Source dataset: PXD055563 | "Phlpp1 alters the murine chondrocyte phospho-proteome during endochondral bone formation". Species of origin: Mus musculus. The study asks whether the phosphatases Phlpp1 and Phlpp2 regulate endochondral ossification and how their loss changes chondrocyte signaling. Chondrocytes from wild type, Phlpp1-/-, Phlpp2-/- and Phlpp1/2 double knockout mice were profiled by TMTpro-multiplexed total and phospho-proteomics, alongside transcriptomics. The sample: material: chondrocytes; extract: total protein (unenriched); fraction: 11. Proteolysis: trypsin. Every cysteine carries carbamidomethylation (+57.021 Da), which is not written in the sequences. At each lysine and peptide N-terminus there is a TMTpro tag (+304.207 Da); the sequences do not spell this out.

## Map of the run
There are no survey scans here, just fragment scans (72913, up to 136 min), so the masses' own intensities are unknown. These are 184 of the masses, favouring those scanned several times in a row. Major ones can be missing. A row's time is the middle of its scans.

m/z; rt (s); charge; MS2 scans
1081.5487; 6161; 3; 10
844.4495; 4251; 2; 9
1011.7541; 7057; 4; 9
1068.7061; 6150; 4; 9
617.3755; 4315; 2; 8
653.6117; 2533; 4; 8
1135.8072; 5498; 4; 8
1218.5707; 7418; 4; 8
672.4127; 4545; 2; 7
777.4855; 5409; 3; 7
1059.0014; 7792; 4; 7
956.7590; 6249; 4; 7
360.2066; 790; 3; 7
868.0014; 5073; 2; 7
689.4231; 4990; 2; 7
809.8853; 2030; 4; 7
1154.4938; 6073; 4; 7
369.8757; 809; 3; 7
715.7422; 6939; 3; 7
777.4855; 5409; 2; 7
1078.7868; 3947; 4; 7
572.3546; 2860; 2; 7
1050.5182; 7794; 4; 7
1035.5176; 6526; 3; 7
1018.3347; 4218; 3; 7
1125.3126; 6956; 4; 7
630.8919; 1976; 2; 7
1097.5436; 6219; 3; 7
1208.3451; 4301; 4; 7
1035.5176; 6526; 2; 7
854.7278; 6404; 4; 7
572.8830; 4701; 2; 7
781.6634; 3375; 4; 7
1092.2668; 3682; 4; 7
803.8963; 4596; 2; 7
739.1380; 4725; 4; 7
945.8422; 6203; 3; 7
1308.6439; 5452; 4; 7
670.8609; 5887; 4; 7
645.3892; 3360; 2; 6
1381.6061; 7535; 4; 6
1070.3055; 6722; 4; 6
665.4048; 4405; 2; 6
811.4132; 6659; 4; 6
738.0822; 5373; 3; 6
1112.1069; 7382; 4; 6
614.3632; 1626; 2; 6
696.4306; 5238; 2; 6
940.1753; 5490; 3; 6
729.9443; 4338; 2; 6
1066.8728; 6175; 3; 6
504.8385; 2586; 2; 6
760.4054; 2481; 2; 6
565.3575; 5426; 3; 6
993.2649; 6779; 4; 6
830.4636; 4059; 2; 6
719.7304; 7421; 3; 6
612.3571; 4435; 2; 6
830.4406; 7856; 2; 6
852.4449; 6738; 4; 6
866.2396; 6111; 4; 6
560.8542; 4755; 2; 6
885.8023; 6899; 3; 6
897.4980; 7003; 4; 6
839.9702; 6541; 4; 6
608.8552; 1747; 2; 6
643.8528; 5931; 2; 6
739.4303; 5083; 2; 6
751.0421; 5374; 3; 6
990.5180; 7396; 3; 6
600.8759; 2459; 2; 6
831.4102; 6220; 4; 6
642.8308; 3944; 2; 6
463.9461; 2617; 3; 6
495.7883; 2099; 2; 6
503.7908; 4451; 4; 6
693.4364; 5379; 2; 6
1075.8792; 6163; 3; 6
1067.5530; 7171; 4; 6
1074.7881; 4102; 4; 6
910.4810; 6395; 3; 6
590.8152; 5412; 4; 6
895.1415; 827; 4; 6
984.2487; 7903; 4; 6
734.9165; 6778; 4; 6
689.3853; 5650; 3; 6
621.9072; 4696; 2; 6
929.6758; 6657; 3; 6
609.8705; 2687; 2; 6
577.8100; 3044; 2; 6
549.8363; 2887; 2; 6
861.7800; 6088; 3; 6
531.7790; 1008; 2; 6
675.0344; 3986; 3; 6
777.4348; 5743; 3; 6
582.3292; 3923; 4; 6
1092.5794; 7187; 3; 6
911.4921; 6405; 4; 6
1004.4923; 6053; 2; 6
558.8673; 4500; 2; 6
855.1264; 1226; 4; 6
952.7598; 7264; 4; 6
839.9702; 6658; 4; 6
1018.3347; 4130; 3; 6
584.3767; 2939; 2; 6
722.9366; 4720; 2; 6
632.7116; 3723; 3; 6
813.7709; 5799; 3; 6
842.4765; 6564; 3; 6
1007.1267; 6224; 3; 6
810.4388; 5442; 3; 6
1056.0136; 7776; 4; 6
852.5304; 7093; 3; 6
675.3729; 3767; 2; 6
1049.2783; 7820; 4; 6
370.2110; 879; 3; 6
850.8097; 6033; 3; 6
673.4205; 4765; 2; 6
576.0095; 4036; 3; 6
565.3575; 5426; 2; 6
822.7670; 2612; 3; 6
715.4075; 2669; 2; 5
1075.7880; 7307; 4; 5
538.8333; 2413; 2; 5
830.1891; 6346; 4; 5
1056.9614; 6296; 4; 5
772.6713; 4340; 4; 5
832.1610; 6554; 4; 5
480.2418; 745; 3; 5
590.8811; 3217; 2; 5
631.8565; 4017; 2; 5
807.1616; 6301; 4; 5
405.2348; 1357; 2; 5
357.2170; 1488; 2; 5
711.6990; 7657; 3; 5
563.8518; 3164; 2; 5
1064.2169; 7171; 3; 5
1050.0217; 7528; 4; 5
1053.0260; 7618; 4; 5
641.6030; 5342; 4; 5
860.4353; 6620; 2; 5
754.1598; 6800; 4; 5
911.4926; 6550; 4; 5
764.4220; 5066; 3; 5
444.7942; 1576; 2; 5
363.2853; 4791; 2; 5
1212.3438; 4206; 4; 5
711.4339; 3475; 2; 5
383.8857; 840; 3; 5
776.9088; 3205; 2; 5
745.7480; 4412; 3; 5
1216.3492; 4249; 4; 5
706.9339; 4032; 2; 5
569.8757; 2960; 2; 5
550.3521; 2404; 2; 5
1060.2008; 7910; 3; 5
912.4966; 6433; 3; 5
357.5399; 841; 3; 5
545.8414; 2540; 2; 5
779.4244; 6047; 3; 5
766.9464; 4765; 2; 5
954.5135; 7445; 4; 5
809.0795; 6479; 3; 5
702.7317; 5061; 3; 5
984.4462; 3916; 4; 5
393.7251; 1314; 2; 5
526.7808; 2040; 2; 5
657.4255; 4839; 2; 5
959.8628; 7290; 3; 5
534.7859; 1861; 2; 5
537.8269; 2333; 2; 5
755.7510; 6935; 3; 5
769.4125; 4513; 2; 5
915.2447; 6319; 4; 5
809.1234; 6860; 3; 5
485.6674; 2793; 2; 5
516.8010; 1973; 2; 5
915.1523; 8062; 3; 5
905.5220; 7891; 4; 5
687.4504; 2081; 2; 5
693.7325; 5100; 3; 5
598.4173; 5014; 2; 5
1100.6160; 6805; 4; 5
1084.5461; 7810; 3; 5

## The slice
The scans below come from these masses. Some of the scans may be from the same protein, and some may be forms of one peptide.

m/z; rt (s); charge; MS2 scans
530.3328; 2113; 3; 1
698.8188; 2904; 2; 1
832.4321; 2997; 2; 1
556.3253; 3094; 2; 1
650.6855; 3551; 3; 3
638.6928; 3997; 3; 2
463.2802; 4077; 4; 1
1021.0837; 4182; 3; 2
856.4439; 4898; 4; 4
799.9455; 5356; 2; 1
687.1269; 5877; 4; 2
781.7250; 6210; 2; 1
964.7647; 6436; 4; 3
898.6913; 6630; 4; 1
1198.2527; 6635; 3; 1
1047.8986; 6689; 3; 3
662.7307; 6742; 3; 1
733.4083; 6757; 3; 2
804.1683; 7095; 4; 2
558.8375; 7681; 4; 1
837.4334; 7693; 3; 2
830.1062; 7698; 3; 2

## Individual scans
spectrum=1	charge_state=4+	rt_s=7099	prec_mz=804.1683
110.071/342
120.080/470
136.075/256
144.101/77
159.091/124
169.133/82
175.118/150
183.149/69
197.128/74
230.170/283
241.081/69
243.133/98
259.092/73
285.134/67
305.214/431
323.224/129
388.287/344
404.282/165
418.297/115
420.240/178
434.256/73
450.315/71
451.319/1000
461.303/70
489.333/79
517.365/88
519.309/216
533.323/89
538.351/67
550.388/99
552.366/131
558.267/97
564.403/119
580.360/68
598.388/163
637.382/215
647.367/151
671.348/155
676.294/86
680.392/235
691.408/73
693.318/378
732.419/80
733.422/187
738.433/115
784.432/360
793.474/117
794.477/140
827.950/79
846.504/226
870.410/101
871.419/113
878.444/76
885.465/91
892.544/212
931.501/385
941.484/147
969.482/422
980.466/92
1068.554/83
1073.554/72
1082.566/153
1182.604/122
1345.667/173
What it could be:
1. DVQSMDELKDVYNHFLLYYGR | 0.99
Protein: Transcription elongation factor SPT6 (Supt6h, Q62383)
Peak labels: 110.071 imm. H | 120.080 imm. F | 136.075 imm. Y | 175.118 y1 | 305.214 cleaved tag | 420.240 b1 | 519.309 b2 | 558.267 y4 | 647.367 b3 | 671.348 y5 | 784.432 y6 | 827.950 b9++ | 885.465 b10++ | 931.501 y7 | 980.466 b6 | 1068.554 y8 | 1073.554 b13++ | 1182.604 y9 | 1345.667 y10
Further peaks fit a co-eluting peptide: EEYSGVIEEFLATGEK, charge 3, m/z 803.76; its peaks: 451.319 y1 | 580.360 y2 | 637.382 y3 | 738.433 y4 | 870.410 b5 | 969.482 b6 | 1082.566 b7

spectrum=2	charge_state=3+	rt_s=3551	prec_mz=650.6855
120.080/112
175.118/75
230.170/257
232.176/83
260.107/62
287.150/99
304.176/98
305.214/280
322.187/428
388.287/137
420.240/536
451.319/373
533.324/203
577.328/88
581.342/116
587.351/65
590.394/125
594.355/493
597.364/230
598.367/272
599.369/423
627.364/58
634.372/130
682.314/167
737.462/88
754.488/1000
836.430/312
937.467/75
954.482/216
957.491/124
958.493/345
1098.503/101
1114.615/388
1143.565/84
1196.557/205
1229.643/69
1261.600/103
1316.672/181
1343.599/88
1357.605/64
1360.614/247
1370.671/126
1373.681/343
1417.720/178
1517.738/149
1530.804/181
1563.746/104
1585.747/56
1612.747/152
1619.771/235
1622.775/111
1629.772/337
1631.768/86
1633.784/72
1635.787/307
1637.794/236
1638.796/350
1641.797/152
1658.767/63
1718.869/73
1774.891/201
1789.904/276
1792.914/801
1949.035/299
What it could be:
1. DITSDTSGDFRK | 0.99
Protein: Annexin A1 (Anxa1, P10107)
Peak labels: 120.080 imm. F | 305.214 cleaved tag | 420.240 b1 | 451.319 y1 | 533.324 b2 | 590.394 y2-NH3 | 634.372 b3 | 737.462 y3-NH3 | 754.488 y3 | 836.430 b5 | 1114.615 y7 | 1196.557 b9 | 1229.643 y8 | 1316.672 y9 | 1417.720 y10 | 1530.804 y11

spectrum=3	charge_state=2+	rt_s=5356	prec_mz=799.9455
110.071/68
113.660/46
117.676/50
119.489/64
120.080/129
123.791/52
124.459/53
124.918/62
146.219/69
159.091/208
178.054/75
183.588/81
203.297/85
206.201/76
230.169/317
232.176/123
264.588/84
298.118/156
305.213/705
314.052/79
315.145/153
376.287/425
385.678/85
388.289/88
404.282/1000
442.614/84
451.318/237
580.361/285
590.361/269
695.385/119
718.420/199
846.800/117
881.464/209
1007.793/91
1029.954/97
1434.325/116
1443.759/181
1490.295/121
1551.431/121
What it could be:
1. VWQWDEK | 0.99
Protein: Transcription elongation factor SPT6 (Supt6h, Q62383)
Peak labels: 159.091 imm. W | 305.213 cleaved tag | 315.145 internal WQ | 376.287 a1 | 404.282 b1 | 451.318 y1 | 580.361 y2 | 590.361 b2 | 695.385 y3 | 718.420 b3 | 881.464 y4

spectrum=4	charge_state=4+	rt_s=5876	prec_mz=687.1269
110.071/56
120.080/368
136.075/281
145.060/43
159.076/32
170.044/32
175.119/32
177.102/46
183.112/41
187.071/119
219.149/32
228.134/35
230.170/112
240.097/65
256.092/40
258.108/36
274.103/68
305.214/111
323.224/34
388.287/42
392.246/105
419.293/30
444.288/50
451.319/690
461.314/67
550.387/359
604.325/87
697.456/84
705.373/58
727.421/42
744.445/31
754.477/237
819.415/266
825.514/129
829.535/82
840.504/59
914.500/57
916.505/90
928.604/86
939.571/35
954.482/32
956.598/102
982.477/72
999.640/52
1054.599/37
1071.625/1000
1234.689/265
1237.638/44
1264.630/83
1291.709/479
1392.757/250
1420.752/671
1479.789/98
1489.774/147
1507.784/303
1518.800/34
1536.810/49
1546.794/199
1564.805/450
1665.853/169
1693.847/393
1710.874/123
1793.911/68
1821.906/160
What it could be:
1. RPWLVDYGESGEQVAGFVK | 0.99
Protein: Lysosomal protective protein (Ctsa, P16675)
Peak labels: 120.080 imm. F | 136.075 imm. Y | 145.060 internal SG | 159.076 internal GE-CO | 187.071 internal GE | 228.134 internal QV | 240.097 internal EQ-H2O | 256.092 internal GES-H2O | 258.108 internal EQ | 274.103 internal GES | 305.214 cleaved tag | 451.319 y1 | 461.314 b1 | 550.387 y2 | 697.456 y3 | 727.421 b3-NH3 | 744.445 b3 | 754.477 y4 | 825.514 y5 | 840.504 b4-NH3 | 928.604 a5 | 939.571 b5-NH3 | 956.598 b5 | 1054.599 b6-NH3 | 1071.625 b6 | 1234.689 b7 | 1291.709 b8 | 1392.757 a9 | 1420.752 b9 | 1479.789 a10 | 1489.774 b10-H2O | 1507.784 b10 | 1536.810 a11 | 1546.794 b11-H2O | 1564.805 b11 | 1665.853 a12 | 1693.847 b12 | 1793.911 a13 | 1821.906 b13

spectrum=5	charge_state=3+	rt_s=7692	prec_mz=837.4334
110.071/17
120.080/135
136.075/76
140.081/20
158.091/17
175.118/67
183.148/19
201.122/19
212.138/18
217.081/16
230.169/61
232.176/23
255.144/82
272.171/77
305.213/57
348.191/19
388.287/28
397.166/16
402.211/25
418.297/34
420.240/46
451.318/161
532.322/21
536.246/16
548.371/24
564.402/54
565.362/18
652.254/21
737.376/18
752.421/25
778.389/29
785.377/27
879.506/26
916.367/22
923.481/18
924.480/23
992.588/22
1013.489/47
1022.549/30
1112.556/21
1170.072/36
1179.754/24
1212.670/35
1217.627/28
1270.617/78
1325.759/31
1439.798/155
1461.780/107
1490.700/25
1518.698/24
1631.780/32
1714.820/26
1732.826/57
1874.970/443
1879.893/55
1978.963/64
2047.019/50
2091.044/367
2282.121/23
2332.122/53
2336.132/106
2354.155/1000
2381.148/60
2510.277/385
What it could be:
1. DTDAAVGDNIGYITFVLFPR with a sodium ion in place of a proton (+21.982 Da) (unlocalised) | 0.90
Protein: Actin-related protein 2/3 complex subunit 2 (Arpc2, Q9CVB6)
Peak labels: 120.080 imm. F | 136.075 imm. Y | 158.091 y1-NH3 | 175.118 y1 | 217.081 internal TD | 255.144 y2-NH3 | 272.171 y2 | 305.213 cleaved tag | 348.191 internal TFV | 402.211 y3-NH3 | 420.240 b1 | 532.322 y4 | 778.389 b5 | 879.506 y7 | 992.588 y8 | 1212.670 y10 | 1325.759 y11 | 1439.798 y12 | 1490.700 a12 | 1518.698 b12 | 1631.780 b13 | 1714.820 b14-H2O | 1732.826 b14 | 1874.970 y17 | 1879.893 b15 | 1978.963 b16 | 2091.044 y19 | 2510.277 precursor

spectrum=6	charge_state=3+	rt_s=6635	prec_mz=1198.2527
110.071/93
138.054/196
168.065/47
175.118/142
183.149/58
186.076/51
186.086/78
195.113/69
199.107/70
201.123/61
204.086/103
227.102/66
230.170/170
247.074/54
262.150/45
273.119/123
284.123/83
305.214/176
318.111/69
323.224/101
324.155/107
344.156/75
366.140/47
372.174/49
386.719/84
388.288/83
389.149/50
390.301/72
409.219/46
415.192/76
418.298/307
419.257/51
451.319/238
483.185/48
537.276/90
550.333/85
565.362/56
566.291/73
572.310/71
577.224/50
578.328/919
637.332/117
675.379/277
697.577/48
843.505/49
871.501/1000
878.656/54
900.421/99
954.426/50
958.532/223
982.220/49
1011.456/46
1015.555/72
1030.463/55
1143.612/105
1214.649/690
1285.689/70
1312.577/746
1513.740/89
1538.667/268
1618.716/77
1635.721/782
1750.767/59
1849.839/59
What it could be:
1. LCPPVSGQAAMDIVVNPPEPGEESFEQFSR picked at isotope +1 | 0.95
Protein: Alanine aminotransferase 2 (Gpt2, Q8BGT5)
Peak labels: 175.118 y1 | 186.086 internal GQ | 195.113 internal PP | 199.107 internal PE-CO | 227.102 internal PE | 247.074 internal MD | 262.150 y2 | 273.119 internal SGQ | 284.123 internal EPG | 305.214 cleaved tag | 318.111 internal AMD | 324.155 internal PPE | 344.156 internal SGQA | 389.149 internal AAMD | 390.301 a1 | 409.219 y3 | 418.298 b1 | 537.276 y4 | 550.333 a2 | 566.291 internal PPVSGQ | 578.328 b2 | 675.379 b3 | 843.505 a5 | 871.501 b5 | 900.421 y7 | 958.532 b6 | 1011.456 y8-H2O | 1015.555 b7 | 1143.612 b8 | 1214.649 b9 | 1285.689 b10 | 1312.577 y11 | 1513.740 b12-H2O | 1538.667 y13 | 1635.721 y14

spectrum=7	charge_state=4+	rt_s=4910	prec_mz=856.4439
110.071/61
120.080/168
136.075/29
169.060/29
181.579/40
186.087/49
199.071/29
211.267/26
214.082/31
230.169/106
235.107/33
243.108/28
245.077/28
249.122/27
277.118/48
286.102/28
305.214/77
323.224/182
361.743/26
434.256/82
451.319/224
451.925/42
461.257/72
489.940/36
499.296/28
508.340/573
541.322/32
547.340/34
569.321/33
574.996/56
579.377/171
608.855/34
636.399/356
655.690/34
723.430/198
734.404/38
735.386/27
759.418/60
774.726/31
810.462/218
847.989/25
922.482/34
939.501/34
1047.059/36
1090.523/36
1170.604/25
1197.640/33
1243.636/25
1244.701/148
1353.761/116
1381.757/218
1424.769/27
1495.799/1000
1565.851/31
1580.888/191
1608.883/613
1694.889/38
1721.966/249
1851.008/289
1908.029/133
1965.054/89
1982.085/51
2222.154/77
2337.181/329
What it could be: no reliable match

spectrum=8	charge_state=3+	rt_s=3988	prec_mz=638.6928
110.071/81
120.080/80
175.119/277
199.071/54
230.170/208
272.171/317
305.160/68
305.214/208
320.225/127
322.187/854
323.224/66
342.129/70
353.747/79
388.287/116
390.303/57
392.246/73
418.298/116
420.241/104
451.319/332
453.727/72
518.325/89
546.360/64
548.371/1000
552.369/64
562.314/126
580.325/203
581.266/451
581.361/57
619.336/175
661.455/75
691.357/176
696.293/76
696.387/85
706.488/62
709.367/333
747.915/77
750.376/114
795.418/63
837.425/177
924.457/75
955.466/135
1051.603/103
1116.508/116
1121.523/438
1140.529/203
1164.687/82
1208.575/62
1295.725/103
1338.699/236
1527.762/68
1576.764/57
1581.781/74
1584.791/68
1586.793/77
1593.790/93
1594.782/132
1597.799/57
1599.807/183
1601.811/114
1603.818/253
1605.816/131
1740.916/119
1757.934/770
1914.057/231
What it could be:
1. SSTEQSSEILPK | 0.90
Protein: Rab proteins geranylgeranyltransferase component A 1 (Chm, Q9QXG2)
Peak labels: 305.214 cleaved tag | 392.246 b1 | 451.319 y1 | 548.371 y2 | 562.314 b3-H2O | 580.325 b3 | 661.455 y3 | 691.357 b4-H2O | 709.367 b4 | 837.425 b5 | 924.457 b6 | 1140.529 b8 | 1914.057 precursor

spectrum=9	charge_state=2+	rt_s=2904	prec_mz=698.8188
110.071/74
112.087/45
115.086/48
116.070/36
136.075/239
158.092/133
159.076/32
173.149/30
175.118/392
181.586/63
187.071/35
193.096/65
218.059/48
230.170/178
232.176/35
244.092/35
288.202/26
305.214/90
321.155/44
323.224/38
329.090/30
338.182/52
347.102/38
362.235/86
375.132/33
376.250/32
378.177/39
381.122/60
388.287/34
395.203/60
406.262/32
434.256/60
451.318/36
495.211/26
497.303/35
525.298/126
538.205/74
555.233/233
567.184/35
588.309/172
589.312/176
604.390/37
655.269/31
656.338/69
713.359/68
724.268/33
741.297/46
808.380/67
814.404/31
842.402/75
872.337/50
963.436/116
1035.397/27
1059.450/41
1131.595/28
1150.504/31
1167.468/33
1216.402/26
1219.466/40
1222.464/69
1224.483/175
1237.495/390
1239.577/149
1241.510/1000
What it could be:
1. GYMGECGYR | 0.99
Protein: Alanine aminotransferase 2 (Gpt2, Q8BGT5)
Peak labels: 112.087 imm. R-NH3 | 136.075 imm. Y | 158.092 y1-NH3 | 175.118 y1 | 305.214 cleaved tag | 321.155 y2-NH3 | 329.090 internal GEC-H2O | 338.182 y2 | 347.102 internal GEC | 362.235 b1 | 378.177 y3-NH3 | 381.122 internal CGY | 395.203 y3 | 497.303 a2 | 525.298 b2 | 538.205 y4-NH3 | 555.233 y4 | 656.338 b3 | 713.359 b4 | 724.268 y6-NH3 | 741.297 y6 | 814.404 a5 | 842.402 b5 | 872.337 y7 | 1035.397 y8 | 1059.450 b7

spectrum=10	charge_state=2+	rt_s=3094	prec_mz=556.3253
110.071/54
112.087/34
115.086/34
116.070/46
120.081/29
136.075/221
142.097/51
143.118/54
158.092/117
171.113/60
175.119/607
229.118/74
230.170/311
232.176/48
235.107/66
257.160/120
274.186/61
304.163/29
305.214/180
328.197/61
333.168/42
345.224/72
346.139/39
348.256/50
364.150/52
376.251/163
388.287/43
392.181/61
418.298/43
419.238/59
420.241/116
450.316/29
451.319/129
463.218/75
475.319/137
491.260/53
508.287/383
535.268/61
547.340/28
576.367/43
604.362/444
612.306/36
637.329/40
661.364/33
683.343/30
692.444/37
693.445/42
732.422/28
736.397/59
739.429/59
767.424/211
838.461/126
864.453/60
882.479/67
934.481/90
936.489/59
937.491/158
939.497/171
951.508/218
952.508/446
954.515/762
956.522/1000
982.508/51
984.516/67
What it could be:
1. AVEYAVR | 0.99
Protein: Alanine aminotransferase 2 (Gpt2, Q8BGT5)
Peak labels: 112.087 imm. R-NH3 | 136.075 imm. Y | 158.092 y1-NH3 | 175.119 y1 | 257.160 y2-NH3 | 274.186 y2 | 305.214 cleaved tag | 328.197 y3-NH3 | 345.224 y3 | 346.139 internal EYA-H2O | 348.256 a1 | 364.150 internal EYA | 376.251 b1 | 392.181 internal VEY | 463.218 internal VEYA | 475.319 b2 | 491.260 y4-NH3 | 508.287 y4 | 576.367 a3 | 604.362 b3 | 637.329 y5 | 736.397 y6 | 739.429 a4 | 767.424 b4 | 838.461 b5

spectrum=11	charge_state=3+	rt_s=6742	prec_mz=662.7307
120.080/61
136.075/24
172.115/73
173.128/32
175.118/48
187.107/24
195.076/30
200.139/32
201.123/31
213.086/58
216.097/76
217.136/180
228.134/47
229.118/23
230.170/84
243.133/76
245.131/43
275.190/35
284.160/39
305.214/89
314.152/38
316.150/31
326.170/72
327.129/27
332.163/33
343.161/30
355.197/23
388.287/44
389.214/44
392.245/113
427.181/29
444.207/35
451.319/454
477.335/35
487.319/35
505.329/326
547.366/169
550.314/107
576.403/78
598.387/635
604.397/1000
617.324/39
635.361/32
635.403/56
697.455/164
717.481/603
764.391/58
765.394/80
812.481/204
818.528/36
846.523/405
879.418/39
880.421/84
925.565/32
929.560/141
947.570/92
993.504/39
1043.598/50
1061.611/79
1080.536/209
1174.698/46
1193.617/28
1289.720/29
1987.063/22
What it could be:
1. SLVLETNLDVFK | 0.99
Protein: Dehydrogenase/reductase SDR family member 7 (Dhrs7, Q9CXR1)
Peak labels: 120.080 imm. F | 200.139 internal NL-CO | 201.123 internal LD-CO | 216.097 internal TN | 228.134 internal NL | 229.118 internal LD | 243.133 internal LE | 305.214 cleaved tag | 343.161 internal NLD | 392.245 b1 | 444.207 internal TNLD | 451.319 y1 | 477.335 a2 | 487.319 b2-H2O | 505.329 b2 | 576.403 a3 | 598.387 y2 | 604.397 b3 | 697.455 y3 | 717.481 b4 | 812.481 y4 | 818.528 a5 | 846.523 b5 | 925.565 y5 | 929.560 b6-H2O | 947.570 b6 | 1043.598 b7-H2O | 1061.611 b7 | 1174.698 b8 | 1289.720 b9

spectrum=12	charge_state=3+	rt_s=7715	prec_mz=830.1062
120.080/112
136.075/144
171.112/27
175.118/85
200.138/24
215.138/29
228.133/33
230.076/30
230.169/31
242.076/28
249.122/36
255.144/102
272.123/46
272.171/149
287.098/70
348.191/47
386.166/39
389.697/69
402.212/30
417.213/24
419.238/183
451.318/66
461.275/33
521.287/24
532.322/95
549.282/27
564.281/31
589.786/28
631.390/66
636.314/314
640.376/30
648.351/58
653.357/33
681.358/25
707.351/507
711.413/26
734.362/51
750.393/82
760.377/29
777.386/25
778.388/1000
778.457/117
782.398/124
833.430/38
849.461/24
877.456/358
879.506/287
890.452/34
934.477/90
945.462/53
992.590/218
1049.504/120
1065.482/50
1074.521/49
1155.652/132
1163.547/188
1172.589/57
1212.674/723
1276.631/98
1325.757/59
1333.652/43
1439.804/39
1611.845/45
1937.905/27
Against scan 5, the neutral mass is about 21.98 Da lighter. Recurring here: that scan's y1, y2, y4, y7, y8, y10, y11 and y12.
What it could be:
1. DTDAAVGDNIGYITFVLFPR | 0.99
Protein: Actin-related protein 2/3 complex subunit 2 (Arpc2, Q9CVB6)
Peak labels: 120.080 imm. F | 136.075 imm. Y | 171.112 internal AV | 175.118 y1 | 200.138 internal NI-CO | 215.138 internal IT | 228.133 internal NI | 230.076 internal DN | 249.122 internal TF | 255.144 y2-NH3 | 272.123 internal VGD | 272.171 y2 | 287.098 internal GDN | 348.191 internal TFV | 386.166 internal VGDN | 402.212 y3-NH3 | 419.238 y3 | 461.275 internal ITFV | 521.287 b2 | 532.322 y4 | 631.390 y5 | 636.314 b3 | 707.351 b4 | 750.393 a5 | 760.377 b5-H2O | 778.388 b5 | 778.457 y6 | 849.461 a6 | 877.456 b6 | 879.506 y7 | 934.477 b7 | 992.590 y8 | 1049.504 b8 | 1155.652 y9 | 1163.547 b9 | 1212.674 y10 | 1276.631 b10 | 1325.757 y11 | 1333.652 b11 | 1439.804 y12 | 1611.845 y14

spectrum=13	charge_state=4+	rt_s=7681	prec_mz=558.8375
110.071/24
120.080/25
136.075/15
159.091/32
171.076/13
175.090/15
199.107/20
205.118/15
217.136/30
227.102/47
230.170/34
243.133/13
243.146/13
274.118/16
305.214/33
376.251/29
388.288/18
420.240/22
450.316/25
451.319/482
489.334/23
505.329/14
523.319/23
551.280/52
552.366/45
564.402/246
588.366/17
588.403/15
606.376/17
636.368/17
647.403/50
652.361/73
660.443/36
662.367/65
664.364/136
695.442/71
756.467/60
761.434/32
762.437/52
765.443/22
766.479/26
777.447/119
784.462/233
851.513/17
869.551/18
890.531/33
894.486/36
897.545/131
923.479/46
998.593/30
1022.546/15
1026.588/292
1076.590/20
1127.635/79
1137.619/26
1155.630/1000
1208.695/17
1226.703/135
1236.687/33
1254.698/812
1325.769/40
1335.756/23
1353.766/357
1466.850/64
What it could be:
1. ALTGHLEEVVLAMLK | 0.99
Protein: Annexin A1 (Anxa1, P10107)
Peak labels: 110.071 imm. H | 243.133 internal LE | 305.214 cleaved tag | 376.251 b1 | 451.319 y1 | 489.334 b2 | 564.402 y2 | 647.403 b4 | 695.442 y3 | 756.467 a5 | 766.479 y4 | 784.462 b5 | 869.551 a6 | 897.545 b6 | 998.593 a7 | 1026.588 b7 | 1127.635 a8 | 1137.619 b8-H2O | 1155.630 b8 | 1226.703 a9 | 1236.687 b9-H2O | 1254.698 b9 | 1325.769 a10 | 1335.756 b10-H2O | 1353.766 b10 | 1466.850 b11

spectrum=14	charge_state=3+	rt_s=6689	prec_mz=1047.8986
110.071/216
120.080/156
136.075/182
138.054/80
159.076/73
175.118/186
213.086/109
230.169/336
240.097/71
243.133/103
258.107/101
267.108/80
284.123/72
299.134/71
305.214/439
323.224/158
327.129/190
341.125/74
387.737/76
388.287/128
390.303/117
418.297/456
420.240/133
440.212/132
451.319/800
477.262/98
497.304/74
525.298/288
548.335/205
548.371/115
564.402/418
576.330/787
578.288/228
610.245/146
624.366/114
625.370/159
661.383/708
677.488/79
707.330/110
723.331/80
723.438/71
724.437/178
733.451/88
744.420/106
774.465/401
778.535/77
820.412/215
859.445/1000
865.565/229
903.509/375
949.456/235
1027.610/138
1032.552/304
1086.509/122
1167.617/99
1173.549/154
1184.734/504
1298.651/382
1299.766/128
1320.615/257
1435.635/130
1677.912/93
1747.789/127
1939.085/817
What it could be:
1. DGVPADPDNIYLTTGASDGISTILK | 0.90
Protein: Alanine aminotransferase 2 (Gpt2, Q8BGT5)
Peak labels: 136.075 imm. Y | 284.123 internal PAD | 305.214 cleaved tag | 327.129 internal PDN | 420.240 b1 | 440.212 internal PDNI | 451.319 y1 | 477.262 b2 | 548.335 a3 | 564.402 y2 | 576.330 b3 | 610.245 internal PADPDN | 677.488 y3 | 744.420 b5 | 778.535 y4 | 859.445 b6 | 865.565 y5 | 1298.651 b10

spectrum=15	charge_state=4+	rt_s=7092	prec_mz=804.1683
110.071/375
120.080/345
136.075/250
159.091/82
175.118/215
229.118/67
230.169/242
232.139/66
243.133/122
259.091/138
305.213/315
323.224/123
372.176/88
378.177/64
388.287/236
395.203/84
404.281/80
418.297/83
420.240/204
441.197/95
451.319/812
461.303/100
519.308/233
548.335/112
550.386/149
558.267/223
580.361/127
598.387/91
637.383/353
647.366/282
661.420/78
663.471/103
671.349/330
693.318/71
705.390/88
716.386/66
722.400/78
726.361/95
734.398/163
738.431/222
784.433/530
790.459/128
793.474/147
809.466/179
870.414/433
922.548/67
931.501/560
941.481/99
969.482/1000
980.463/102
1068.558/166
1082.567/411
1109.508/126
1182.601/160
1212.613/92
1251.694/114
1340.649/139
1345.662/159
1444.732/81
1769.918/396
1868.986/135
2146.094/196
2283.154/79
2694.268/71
The same precursor as scan 1 and at about the same time. Shared peaks include scan 1's y1, y4, y5, y6, y7, y8, y9 and y10.
What it could be:
1. DVQSMDELKDVYNHFLLYYGR | 0.99
Protein: Transcription elongation factor SPT6 (Supt6h, Q62383)
Peak labels: 110.071 imm. H | 120.080 imm. F | 136.075 imm. Y | 175.118 y1 | 232.139 y2 | 243.133 internal EL | 305.213 cleaved tag | 378.177 y3-NH3 | 395.203 y3 | 420.240 b1 | 519.308 b2 | 548.335 internal KD | 558.267 y4 | 647.366 b3 | 661.420 internal LKD | 671.349 y5 | 716.386 b4-H2O | 734.398 b4 | 784.433 y6 | 790.459 internal DELK | 931.501 y7 | 980.463 b6 | 1068.558 y8 | 1109.508 b7 | 1182.601 y9 | 1345.662 y10 | 1444.732 y11 | 1769.918 b10 | 1868.986 b11 | 2146.094 b13 | 2283.154 b14
Further peaks fit a co-eluting peptide: EEYSGVIEEFLATGEK, charge 3, m/z 803.76; its peaks: 451.319 y1 | 580.361 y2 | 637.383 y3 | 726.361 b3 | 738.431 y4 | 809.466 y5 | 870.414 b5 | 922.548 y6 | 969.482 b6 | 1082.567 b7 | 1340.649 b9

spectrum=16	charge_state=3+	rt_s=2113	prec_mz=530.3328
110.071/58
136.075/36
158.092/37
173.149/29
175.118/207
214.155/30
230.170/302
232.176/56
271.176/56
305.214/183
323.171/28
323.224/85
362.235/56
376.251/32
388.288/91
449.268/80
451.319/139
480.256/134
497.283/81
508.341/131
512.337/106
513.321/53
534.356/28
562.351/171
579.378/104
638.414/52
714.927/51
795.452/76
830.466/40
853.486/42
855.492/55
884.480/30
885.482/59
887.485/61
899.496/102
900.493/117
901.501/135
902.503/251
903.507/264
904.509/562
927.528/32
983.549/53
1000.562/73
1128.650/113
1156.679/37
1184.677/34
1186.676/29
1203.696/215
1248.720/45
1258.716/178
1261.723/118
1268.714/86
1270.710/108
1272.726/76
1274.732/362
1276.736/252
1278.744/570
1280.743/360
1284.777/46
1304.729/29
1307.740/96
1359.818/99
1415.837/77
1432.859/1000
What it could be:
1. GKSEAGK | 0.90
Protein: High mobility group protein B2 (Hmgb2, P30681)
Peak labels: 305.214 cleaved tag | 362.235 b1 | 451.319 y1 | 508.341 y2 | 562.351 y3-NH3 | 579.378 y3 | 795.452 y5

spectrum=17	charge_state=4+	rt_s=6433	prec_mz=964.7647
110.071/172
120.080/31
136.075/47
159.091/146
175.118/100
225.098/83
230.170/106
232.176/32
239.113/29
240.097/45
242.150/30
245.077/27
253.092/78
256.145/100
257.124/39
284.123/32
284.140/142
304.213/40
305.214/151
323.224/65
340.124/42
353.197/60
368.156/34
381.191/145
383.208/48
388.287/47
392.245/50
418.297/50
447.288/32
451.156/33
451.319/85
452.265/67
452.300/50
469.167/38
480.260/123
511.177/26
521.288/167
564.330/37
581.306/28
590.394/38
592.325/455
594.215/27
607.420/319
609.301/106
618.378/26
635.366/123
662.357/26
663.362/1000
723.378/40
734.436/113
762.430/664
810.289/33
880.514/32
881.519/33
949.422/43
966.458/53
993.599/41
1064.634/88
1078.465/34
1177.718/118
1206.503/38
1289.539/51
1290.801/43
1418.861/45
What it could be:
1. SEAAVPPWVESHDEETIQQQILALSADKR | 0.90
Protein: Synapse-associated protein 1 (Syap1, Q9D5V6)
Peak labels: 110.071 imm. H | 159.091 imm. W | 175.118 y1 | 225.098 internal SH | 242.150 internal IQ | 245.077 internal DE | 253.092 internal HD | 256.145 internal PW-CO | 257.124 internal QQ | 284.140 internal PW | 304.213 y2++ | 305.214 cleaved tag | 340.124 internal SHD | 381.191 internal PPW | 383.208 internal PWV | 392.245 b1 | 469.167 internal ESHD | 480.260 internal VPPW | 511.177 internal HDEE | 521.288 b2 | 564.330 a3 | 590.394 y2-NH3 | 592.325 b3 | 607.420 y2 | 609.301 internal PPWVE | 635.366 a4 | 663.362 b4 | 734.436 a5 | 762.430 b5 | 880.514 y5 | 881.519 y5 isotope | 993.599 y6 | 1064.634 y7 | 1177.718 y8 | 1290.801 y9 | 1418.861 y10

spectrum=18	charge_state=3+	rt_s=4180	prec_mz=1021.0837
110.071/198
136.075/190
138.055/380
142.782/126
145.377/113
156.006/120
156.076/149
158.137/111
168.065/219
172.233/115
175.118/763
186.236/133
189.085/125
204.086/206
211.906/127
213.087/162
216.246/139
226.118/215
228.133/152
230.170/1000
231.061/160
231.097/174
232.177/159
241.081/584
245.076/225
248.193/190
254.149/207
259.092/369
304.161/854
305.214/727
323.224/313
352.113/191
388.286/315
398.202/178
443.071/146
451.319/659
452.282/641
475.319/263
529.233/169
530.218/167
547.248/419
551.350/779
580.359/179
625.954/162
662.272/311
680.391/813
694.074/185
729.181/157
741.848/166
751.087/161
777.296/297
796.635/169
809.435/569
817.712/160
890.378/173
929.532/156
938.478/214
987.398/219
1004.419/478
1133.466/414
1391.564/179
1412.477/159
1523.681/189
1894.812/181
What it could be:
1. FVEEEDDDEEEEEENLDDQDER | 0.99
Protein: Transcription elongation factor SPT6 (Supt6h, Q62383)
Peak labels: 175.118 y1 | 228.133 internal NL | 231.061 internal DD | 231.097 internal EE-CO | 241.081 internal EE-H2O | 245.076 internal ED | 259.092 internal EE | 304.161 y2 | 305.214 cleaved tag | 452.282 b1 | 529.233 y4-H2O | 530.218 y4-NH3 | 547.248 y4 | 551.350 b2 | 662.272 y5 | 680.391 b3 | 777.296 y6 | 809.435 b4 | 890.378 y7 | 938.478 b5 | 987.398 y8-NH3 | 1004.419 y8 | 1133.466 y9 | 1391.564 y11

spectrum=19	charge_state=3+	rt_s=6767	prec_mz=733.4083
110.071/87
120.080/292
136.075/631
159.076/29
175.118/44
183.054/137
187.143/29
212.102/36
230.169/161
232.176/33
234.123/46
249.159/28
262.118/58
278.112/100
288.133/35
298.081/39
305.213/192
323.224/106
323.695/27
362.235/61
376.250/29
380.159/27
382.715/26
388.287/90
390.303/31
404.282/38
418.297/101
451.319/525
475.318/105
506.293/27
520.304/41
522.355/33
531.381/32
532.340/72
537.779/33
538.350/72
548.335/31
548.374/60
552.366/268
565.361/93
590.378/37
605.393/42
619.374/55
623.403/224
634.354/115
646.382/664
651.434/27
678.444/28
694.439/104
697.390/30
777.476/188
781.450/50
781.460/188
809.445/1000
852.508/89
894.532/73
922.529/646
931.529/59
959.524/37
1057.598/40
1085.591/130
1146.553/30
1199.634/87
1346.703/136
What it could be:
1. GLGNYLYNFASAATK | 0.99
Protein: Synapse-associated protein 1 (Syap1, Q9D5V6)
Peak labels: 120.080 imm. F | 136.075 imm. Y | 159.076 internal AS | 234.123 internal NF-CO | 262.118 internal NF | 278.112 internal NY | 305.213 cleaved tag | 362.235 b1 | 451.319 y1 | 475.318 b2 | 532.340 b3 | 552.366 y2 | 605.393 y3-H2O | 623.403 y3 | 646.382 b4 | 694.439 y4 | 781.450 a5 | 809.445 b5 | 852.508 y6 | 894.532 a6 | 922.529 b6 | 1057.598 a7 | 1085.591 b7 | 1199.634 b8 | 1346.703 b9

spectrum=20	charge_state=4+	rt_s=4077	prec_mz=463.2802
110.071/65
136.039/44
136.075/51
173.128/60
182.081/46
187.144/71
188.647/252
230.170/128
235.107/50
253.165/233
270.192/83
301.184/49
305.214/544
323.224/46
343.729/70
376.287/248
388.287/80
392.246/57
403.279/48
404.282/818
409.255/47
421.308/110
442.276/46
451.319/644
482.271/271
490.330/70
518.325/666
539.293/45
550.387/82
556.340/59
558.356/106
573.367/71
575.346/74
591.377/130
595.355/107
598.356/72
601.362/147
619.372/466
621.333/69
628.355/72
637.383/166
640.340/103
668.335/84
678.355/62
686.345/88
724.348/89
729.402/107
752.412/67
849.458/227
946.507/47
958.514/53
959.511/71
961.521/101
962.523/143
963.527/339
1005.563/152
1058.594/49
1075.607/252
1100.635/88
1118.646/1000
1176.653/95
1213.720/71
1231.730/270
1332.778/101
What it could be:
1. VNTLIRPDGEK | 0.99
Protein: Large ribosomal subunit protein uL23 (Rpl23a, P62751)
Peak labels: 270.192 internal IR | 305.214 cleaved tag | 376.287 a1 | 404.282 b1 | 451.319 y1 | 482.271 internal IRPD | 490.330 a2 | 518.325 b2 | 591.377 a3 | 598.356 b8-H2O++ | 601.362 b3-H2O | 619.372 b3 | 637.383 y3 | 752.412 y4 | 849.458 y5 | 1005.563 y6 | 1100.635 y7-H2O | 1118.646 y7 | 1213.720 b8 | 1231.730 y8 | 1332.778 y9

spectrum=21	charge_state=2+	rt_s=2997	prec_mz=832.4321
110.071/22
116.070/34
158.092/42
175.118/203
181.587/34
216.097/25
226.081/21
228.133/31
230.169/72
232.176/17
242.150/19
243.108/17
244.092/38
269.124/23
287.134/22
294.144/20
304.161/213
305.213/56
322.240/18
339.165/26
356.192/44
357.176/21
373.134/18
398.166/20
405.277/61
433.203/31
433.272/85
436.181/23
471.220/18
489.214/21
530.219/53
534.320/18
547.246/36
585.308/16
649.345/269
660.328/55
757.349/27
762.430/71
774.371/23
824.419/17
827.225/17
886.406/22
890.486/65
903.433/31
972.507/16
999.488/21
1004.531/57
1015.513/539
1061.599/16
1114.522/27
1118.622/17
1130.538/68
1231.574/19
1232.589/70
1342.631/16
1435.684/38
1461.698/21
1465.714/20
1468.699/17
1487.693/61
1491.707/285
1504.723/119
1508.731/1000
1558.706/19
What it could be:
1. QTDIQNLNEER | 0.99
Protein: GATOR2 complex protein MIOS (Mios, Q8VE19)
Peak labels: 158.092 y1-NH3 | 175.118 y1 | 216.097 internal NE-CO | 226.081 internal NE-H2O | 228.133 internal NL | 242.150 internal IQ | 243.108 internal QN | 244.092 internal NE | 287.134 y2-NH3 | 304.161 y2 | 305.213 cleaved tag | 356.192 internal IQN | 357.176 internal DIQ | 373.134 internal NEE | 405.277 a1 | 433.203 y3 | 433.272 b1 | 471.220 internal DIQN | 530.219 y4-NH3 | 534.320 b2 | 547.246 y4 | 649.345 b3 | 660.328 y5 | 757.349 y6-NH3 | 762.430 b4 | 774.371 y6 | 890.486 b5 | 1004.531 b6 | 1015.513 y8 | 1130.538 y9

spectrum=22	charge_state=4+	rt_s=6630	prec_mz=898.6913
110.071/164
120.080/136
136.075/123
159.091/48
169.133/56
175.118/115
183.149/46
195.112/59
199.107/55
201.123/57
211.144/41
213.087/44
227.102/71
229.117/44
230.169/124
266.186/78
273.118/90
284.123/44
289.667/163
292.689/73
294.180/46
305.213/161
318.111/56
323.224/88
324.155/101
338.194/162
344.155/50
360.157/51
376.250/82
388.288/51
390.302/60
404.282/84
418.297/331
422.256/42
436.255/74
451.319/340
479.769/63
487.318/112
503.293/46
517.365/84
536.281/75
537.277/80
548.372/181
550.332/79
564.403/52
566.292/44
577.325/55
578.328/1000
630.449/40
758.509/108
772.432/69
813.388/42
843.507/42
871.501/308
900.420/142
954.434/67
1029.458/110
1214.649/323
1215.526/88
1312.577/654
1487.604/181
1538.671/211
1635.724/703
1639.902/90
What it could be:
1. LCPPVSGQAAMDIVVNPPEPGEESFEQFSR | 0.90
Protein: Alanine aminotransferase 2 (Gpt2, Q8BGT5)
Peak labels: 120.080 imm. F | 175.118 y1 | 195.112 internal PP | 199.107 internal PE-CO | 201.123 internal DI-CO | 227.102 internal PE | 229.117 internal DI | 273.118 internal SGQ | 284.123 internal EPG | 294.180 internal PPV | 305.213 cleaved tag | 318.111 internal AMD | 324.155 internal PPE | 344.155 internal SGQA | 360.157 internal MDI | 390.302 a1 | 418.297 b1 | 537.277 y4 | 550.332 a2 | 566.292 internal PPVSGQ | 578.328 b2 | 772.432 b4 | 813.388 y6 | 843.507 a5 | 871.501 b5 | 900.420 y7 | 1029.458 y8 | 1214.649 b9 | 1215.526 y10 | 1312.577 y11 | 1538.671 y13 | 1635.724 y14

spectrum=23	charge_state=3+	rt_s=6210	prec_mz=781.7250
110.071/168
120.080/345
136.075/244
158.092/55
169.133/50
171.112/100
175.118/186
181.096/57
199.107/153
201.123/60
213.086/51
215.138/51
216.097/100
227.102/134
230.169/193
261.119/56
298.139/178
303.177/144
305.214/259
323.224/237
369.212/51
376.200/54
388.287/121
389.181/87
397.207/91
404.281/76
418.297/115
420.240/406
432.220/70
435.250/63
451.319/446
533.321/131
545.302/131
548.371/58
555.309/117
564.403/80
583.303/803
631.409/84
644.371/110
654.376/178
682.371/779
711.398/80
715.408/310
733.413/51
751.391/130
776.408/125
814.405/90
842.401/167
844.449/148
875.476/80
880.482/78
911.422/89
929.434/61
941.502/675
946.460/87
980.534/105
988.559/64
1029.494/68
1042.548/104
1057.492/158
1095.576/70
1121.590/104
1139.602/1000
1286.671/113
What it could be:
1. DYVCSQFPTPEAVLEGAR | 0.99
Protein: Transcription elongation factor SPT6 (Supt6h, Q62383)
Peak labels: 120.080 imm. F | 136.075 imm. Y | 158.092 y1-NH3 | 171.112 internal AV | 175.118 y1 | 181.096 internal PT-H2O | 199.107 internal PT | 216.097 internal SQ | 227.102 internal PE | 298.139 internal PEA | 303.177 y3 | 305.214 cleaved tag | 397.207 internal PEAV | 420.240 b1 | 432.220 y4 | 545.302 y5 | 555.309 a2 | 583.303 b2 | 644.371 y6 | 654.376 a3 | 682.371 b3 | 715.408 y7 | 751.391 y14++ | 814.405 a4 | 842.401 b4 | 844.449 y8 | 911.422 b5-H2O | 929.434 b5 | 941.502 y9 | 1029.494 a6 | 1042.548 y10 | 1057.492 b6 | 1121.590 y11-H2O | 1139.602 y11 | 1286.671 y12

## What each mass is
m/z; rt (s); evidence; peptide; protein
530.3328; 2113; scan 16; GKSEAGK; Hmgb2
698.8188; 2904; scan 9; GYMGECGYR; Gpt2
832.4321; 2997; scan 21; QTDIQNLNEER; Mios
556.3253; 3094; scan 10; AVEYAVR; Gpt2
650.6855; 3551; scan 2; DITSDTSGDFRK; Anxa1
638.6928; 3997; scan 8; SSTEQSSEILPK; Chm
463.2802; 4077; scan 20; VNTLIRPDGEK; Rpl23a
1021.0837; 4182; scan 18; FVEEEDDDEEEEEENLDDQDER; Supt6h
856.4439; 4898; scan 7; no label; -
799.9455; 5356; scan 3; VWQWDEK; Supt6h
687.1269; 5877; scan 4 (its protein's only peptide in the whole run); RPWLVDYGESGEQVAGFVK; Ctsa (rests on one peptide)
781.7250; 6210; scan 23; DYVCSQFPTPEAVLEGAR; Supt6h
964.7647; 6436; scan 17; SEAAVPPWVESHDEETIQQQILALSADKR; Syap1
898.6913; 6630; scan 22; LCPPVSGQAAMDIVVNPPEPGEESFEQFSR; Gpt2
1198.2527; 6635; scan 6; LCPPVSGQAAMDIVVNPPEPGEESFEQFSR picked at isotope +1; Gpt2
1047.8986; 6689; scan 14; DGVPADPDNIYLTTGASDGISTILK; Gpt2
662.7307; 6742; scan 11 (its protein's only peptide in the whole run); SLVLETNLDVFK; Dhrs7 (rests on one peptide)
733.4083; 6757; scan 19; GLGNYLYNFASAATK; Syap1
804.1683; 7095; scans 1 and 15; DVQSMDELKDVYNHFLLYYGR; Supt6h
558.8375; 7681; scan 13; ALTGHLEEVVLAMLK; Anxa1
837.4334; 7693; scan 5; DTDAAVGDNIGYITFVLFPR + a sodium ion in place of a proton (+21.982 Da) (site open); Arpc2
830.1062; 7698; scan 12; DTDAAVGDNIGYITFVLFPR; Arpc2

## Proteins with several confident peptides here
- Scans 1, 3, 15, 18 and 23: 4 peptides of Transcription elongation factor SPT6 (Supt6h, Q62383). These scans cover residues 30-51, 396-402, 453-473 and 572-589 of its 1726 residues.
- Scans 2 and 13: 2 peptides of Annexin A1 (Anxa1, P10107). These scans cover residues 99-113 and 167-178 of its 346 residues.
- Scans 6, 9, 10, 14 and 22: 4 peptides of Alanine aminotransferase 2 (Gpt2, Q8BGT5). These scans cover residues 59-65, 171-195, 341-349 and 374-403 of its 522 residues.
- Scans 17 and 19: 2 peptides of Synapse-associated protein 1 (Syap1, Q9D5V6). These scans cover residues 70-84 and 134-162 of its 365 residues.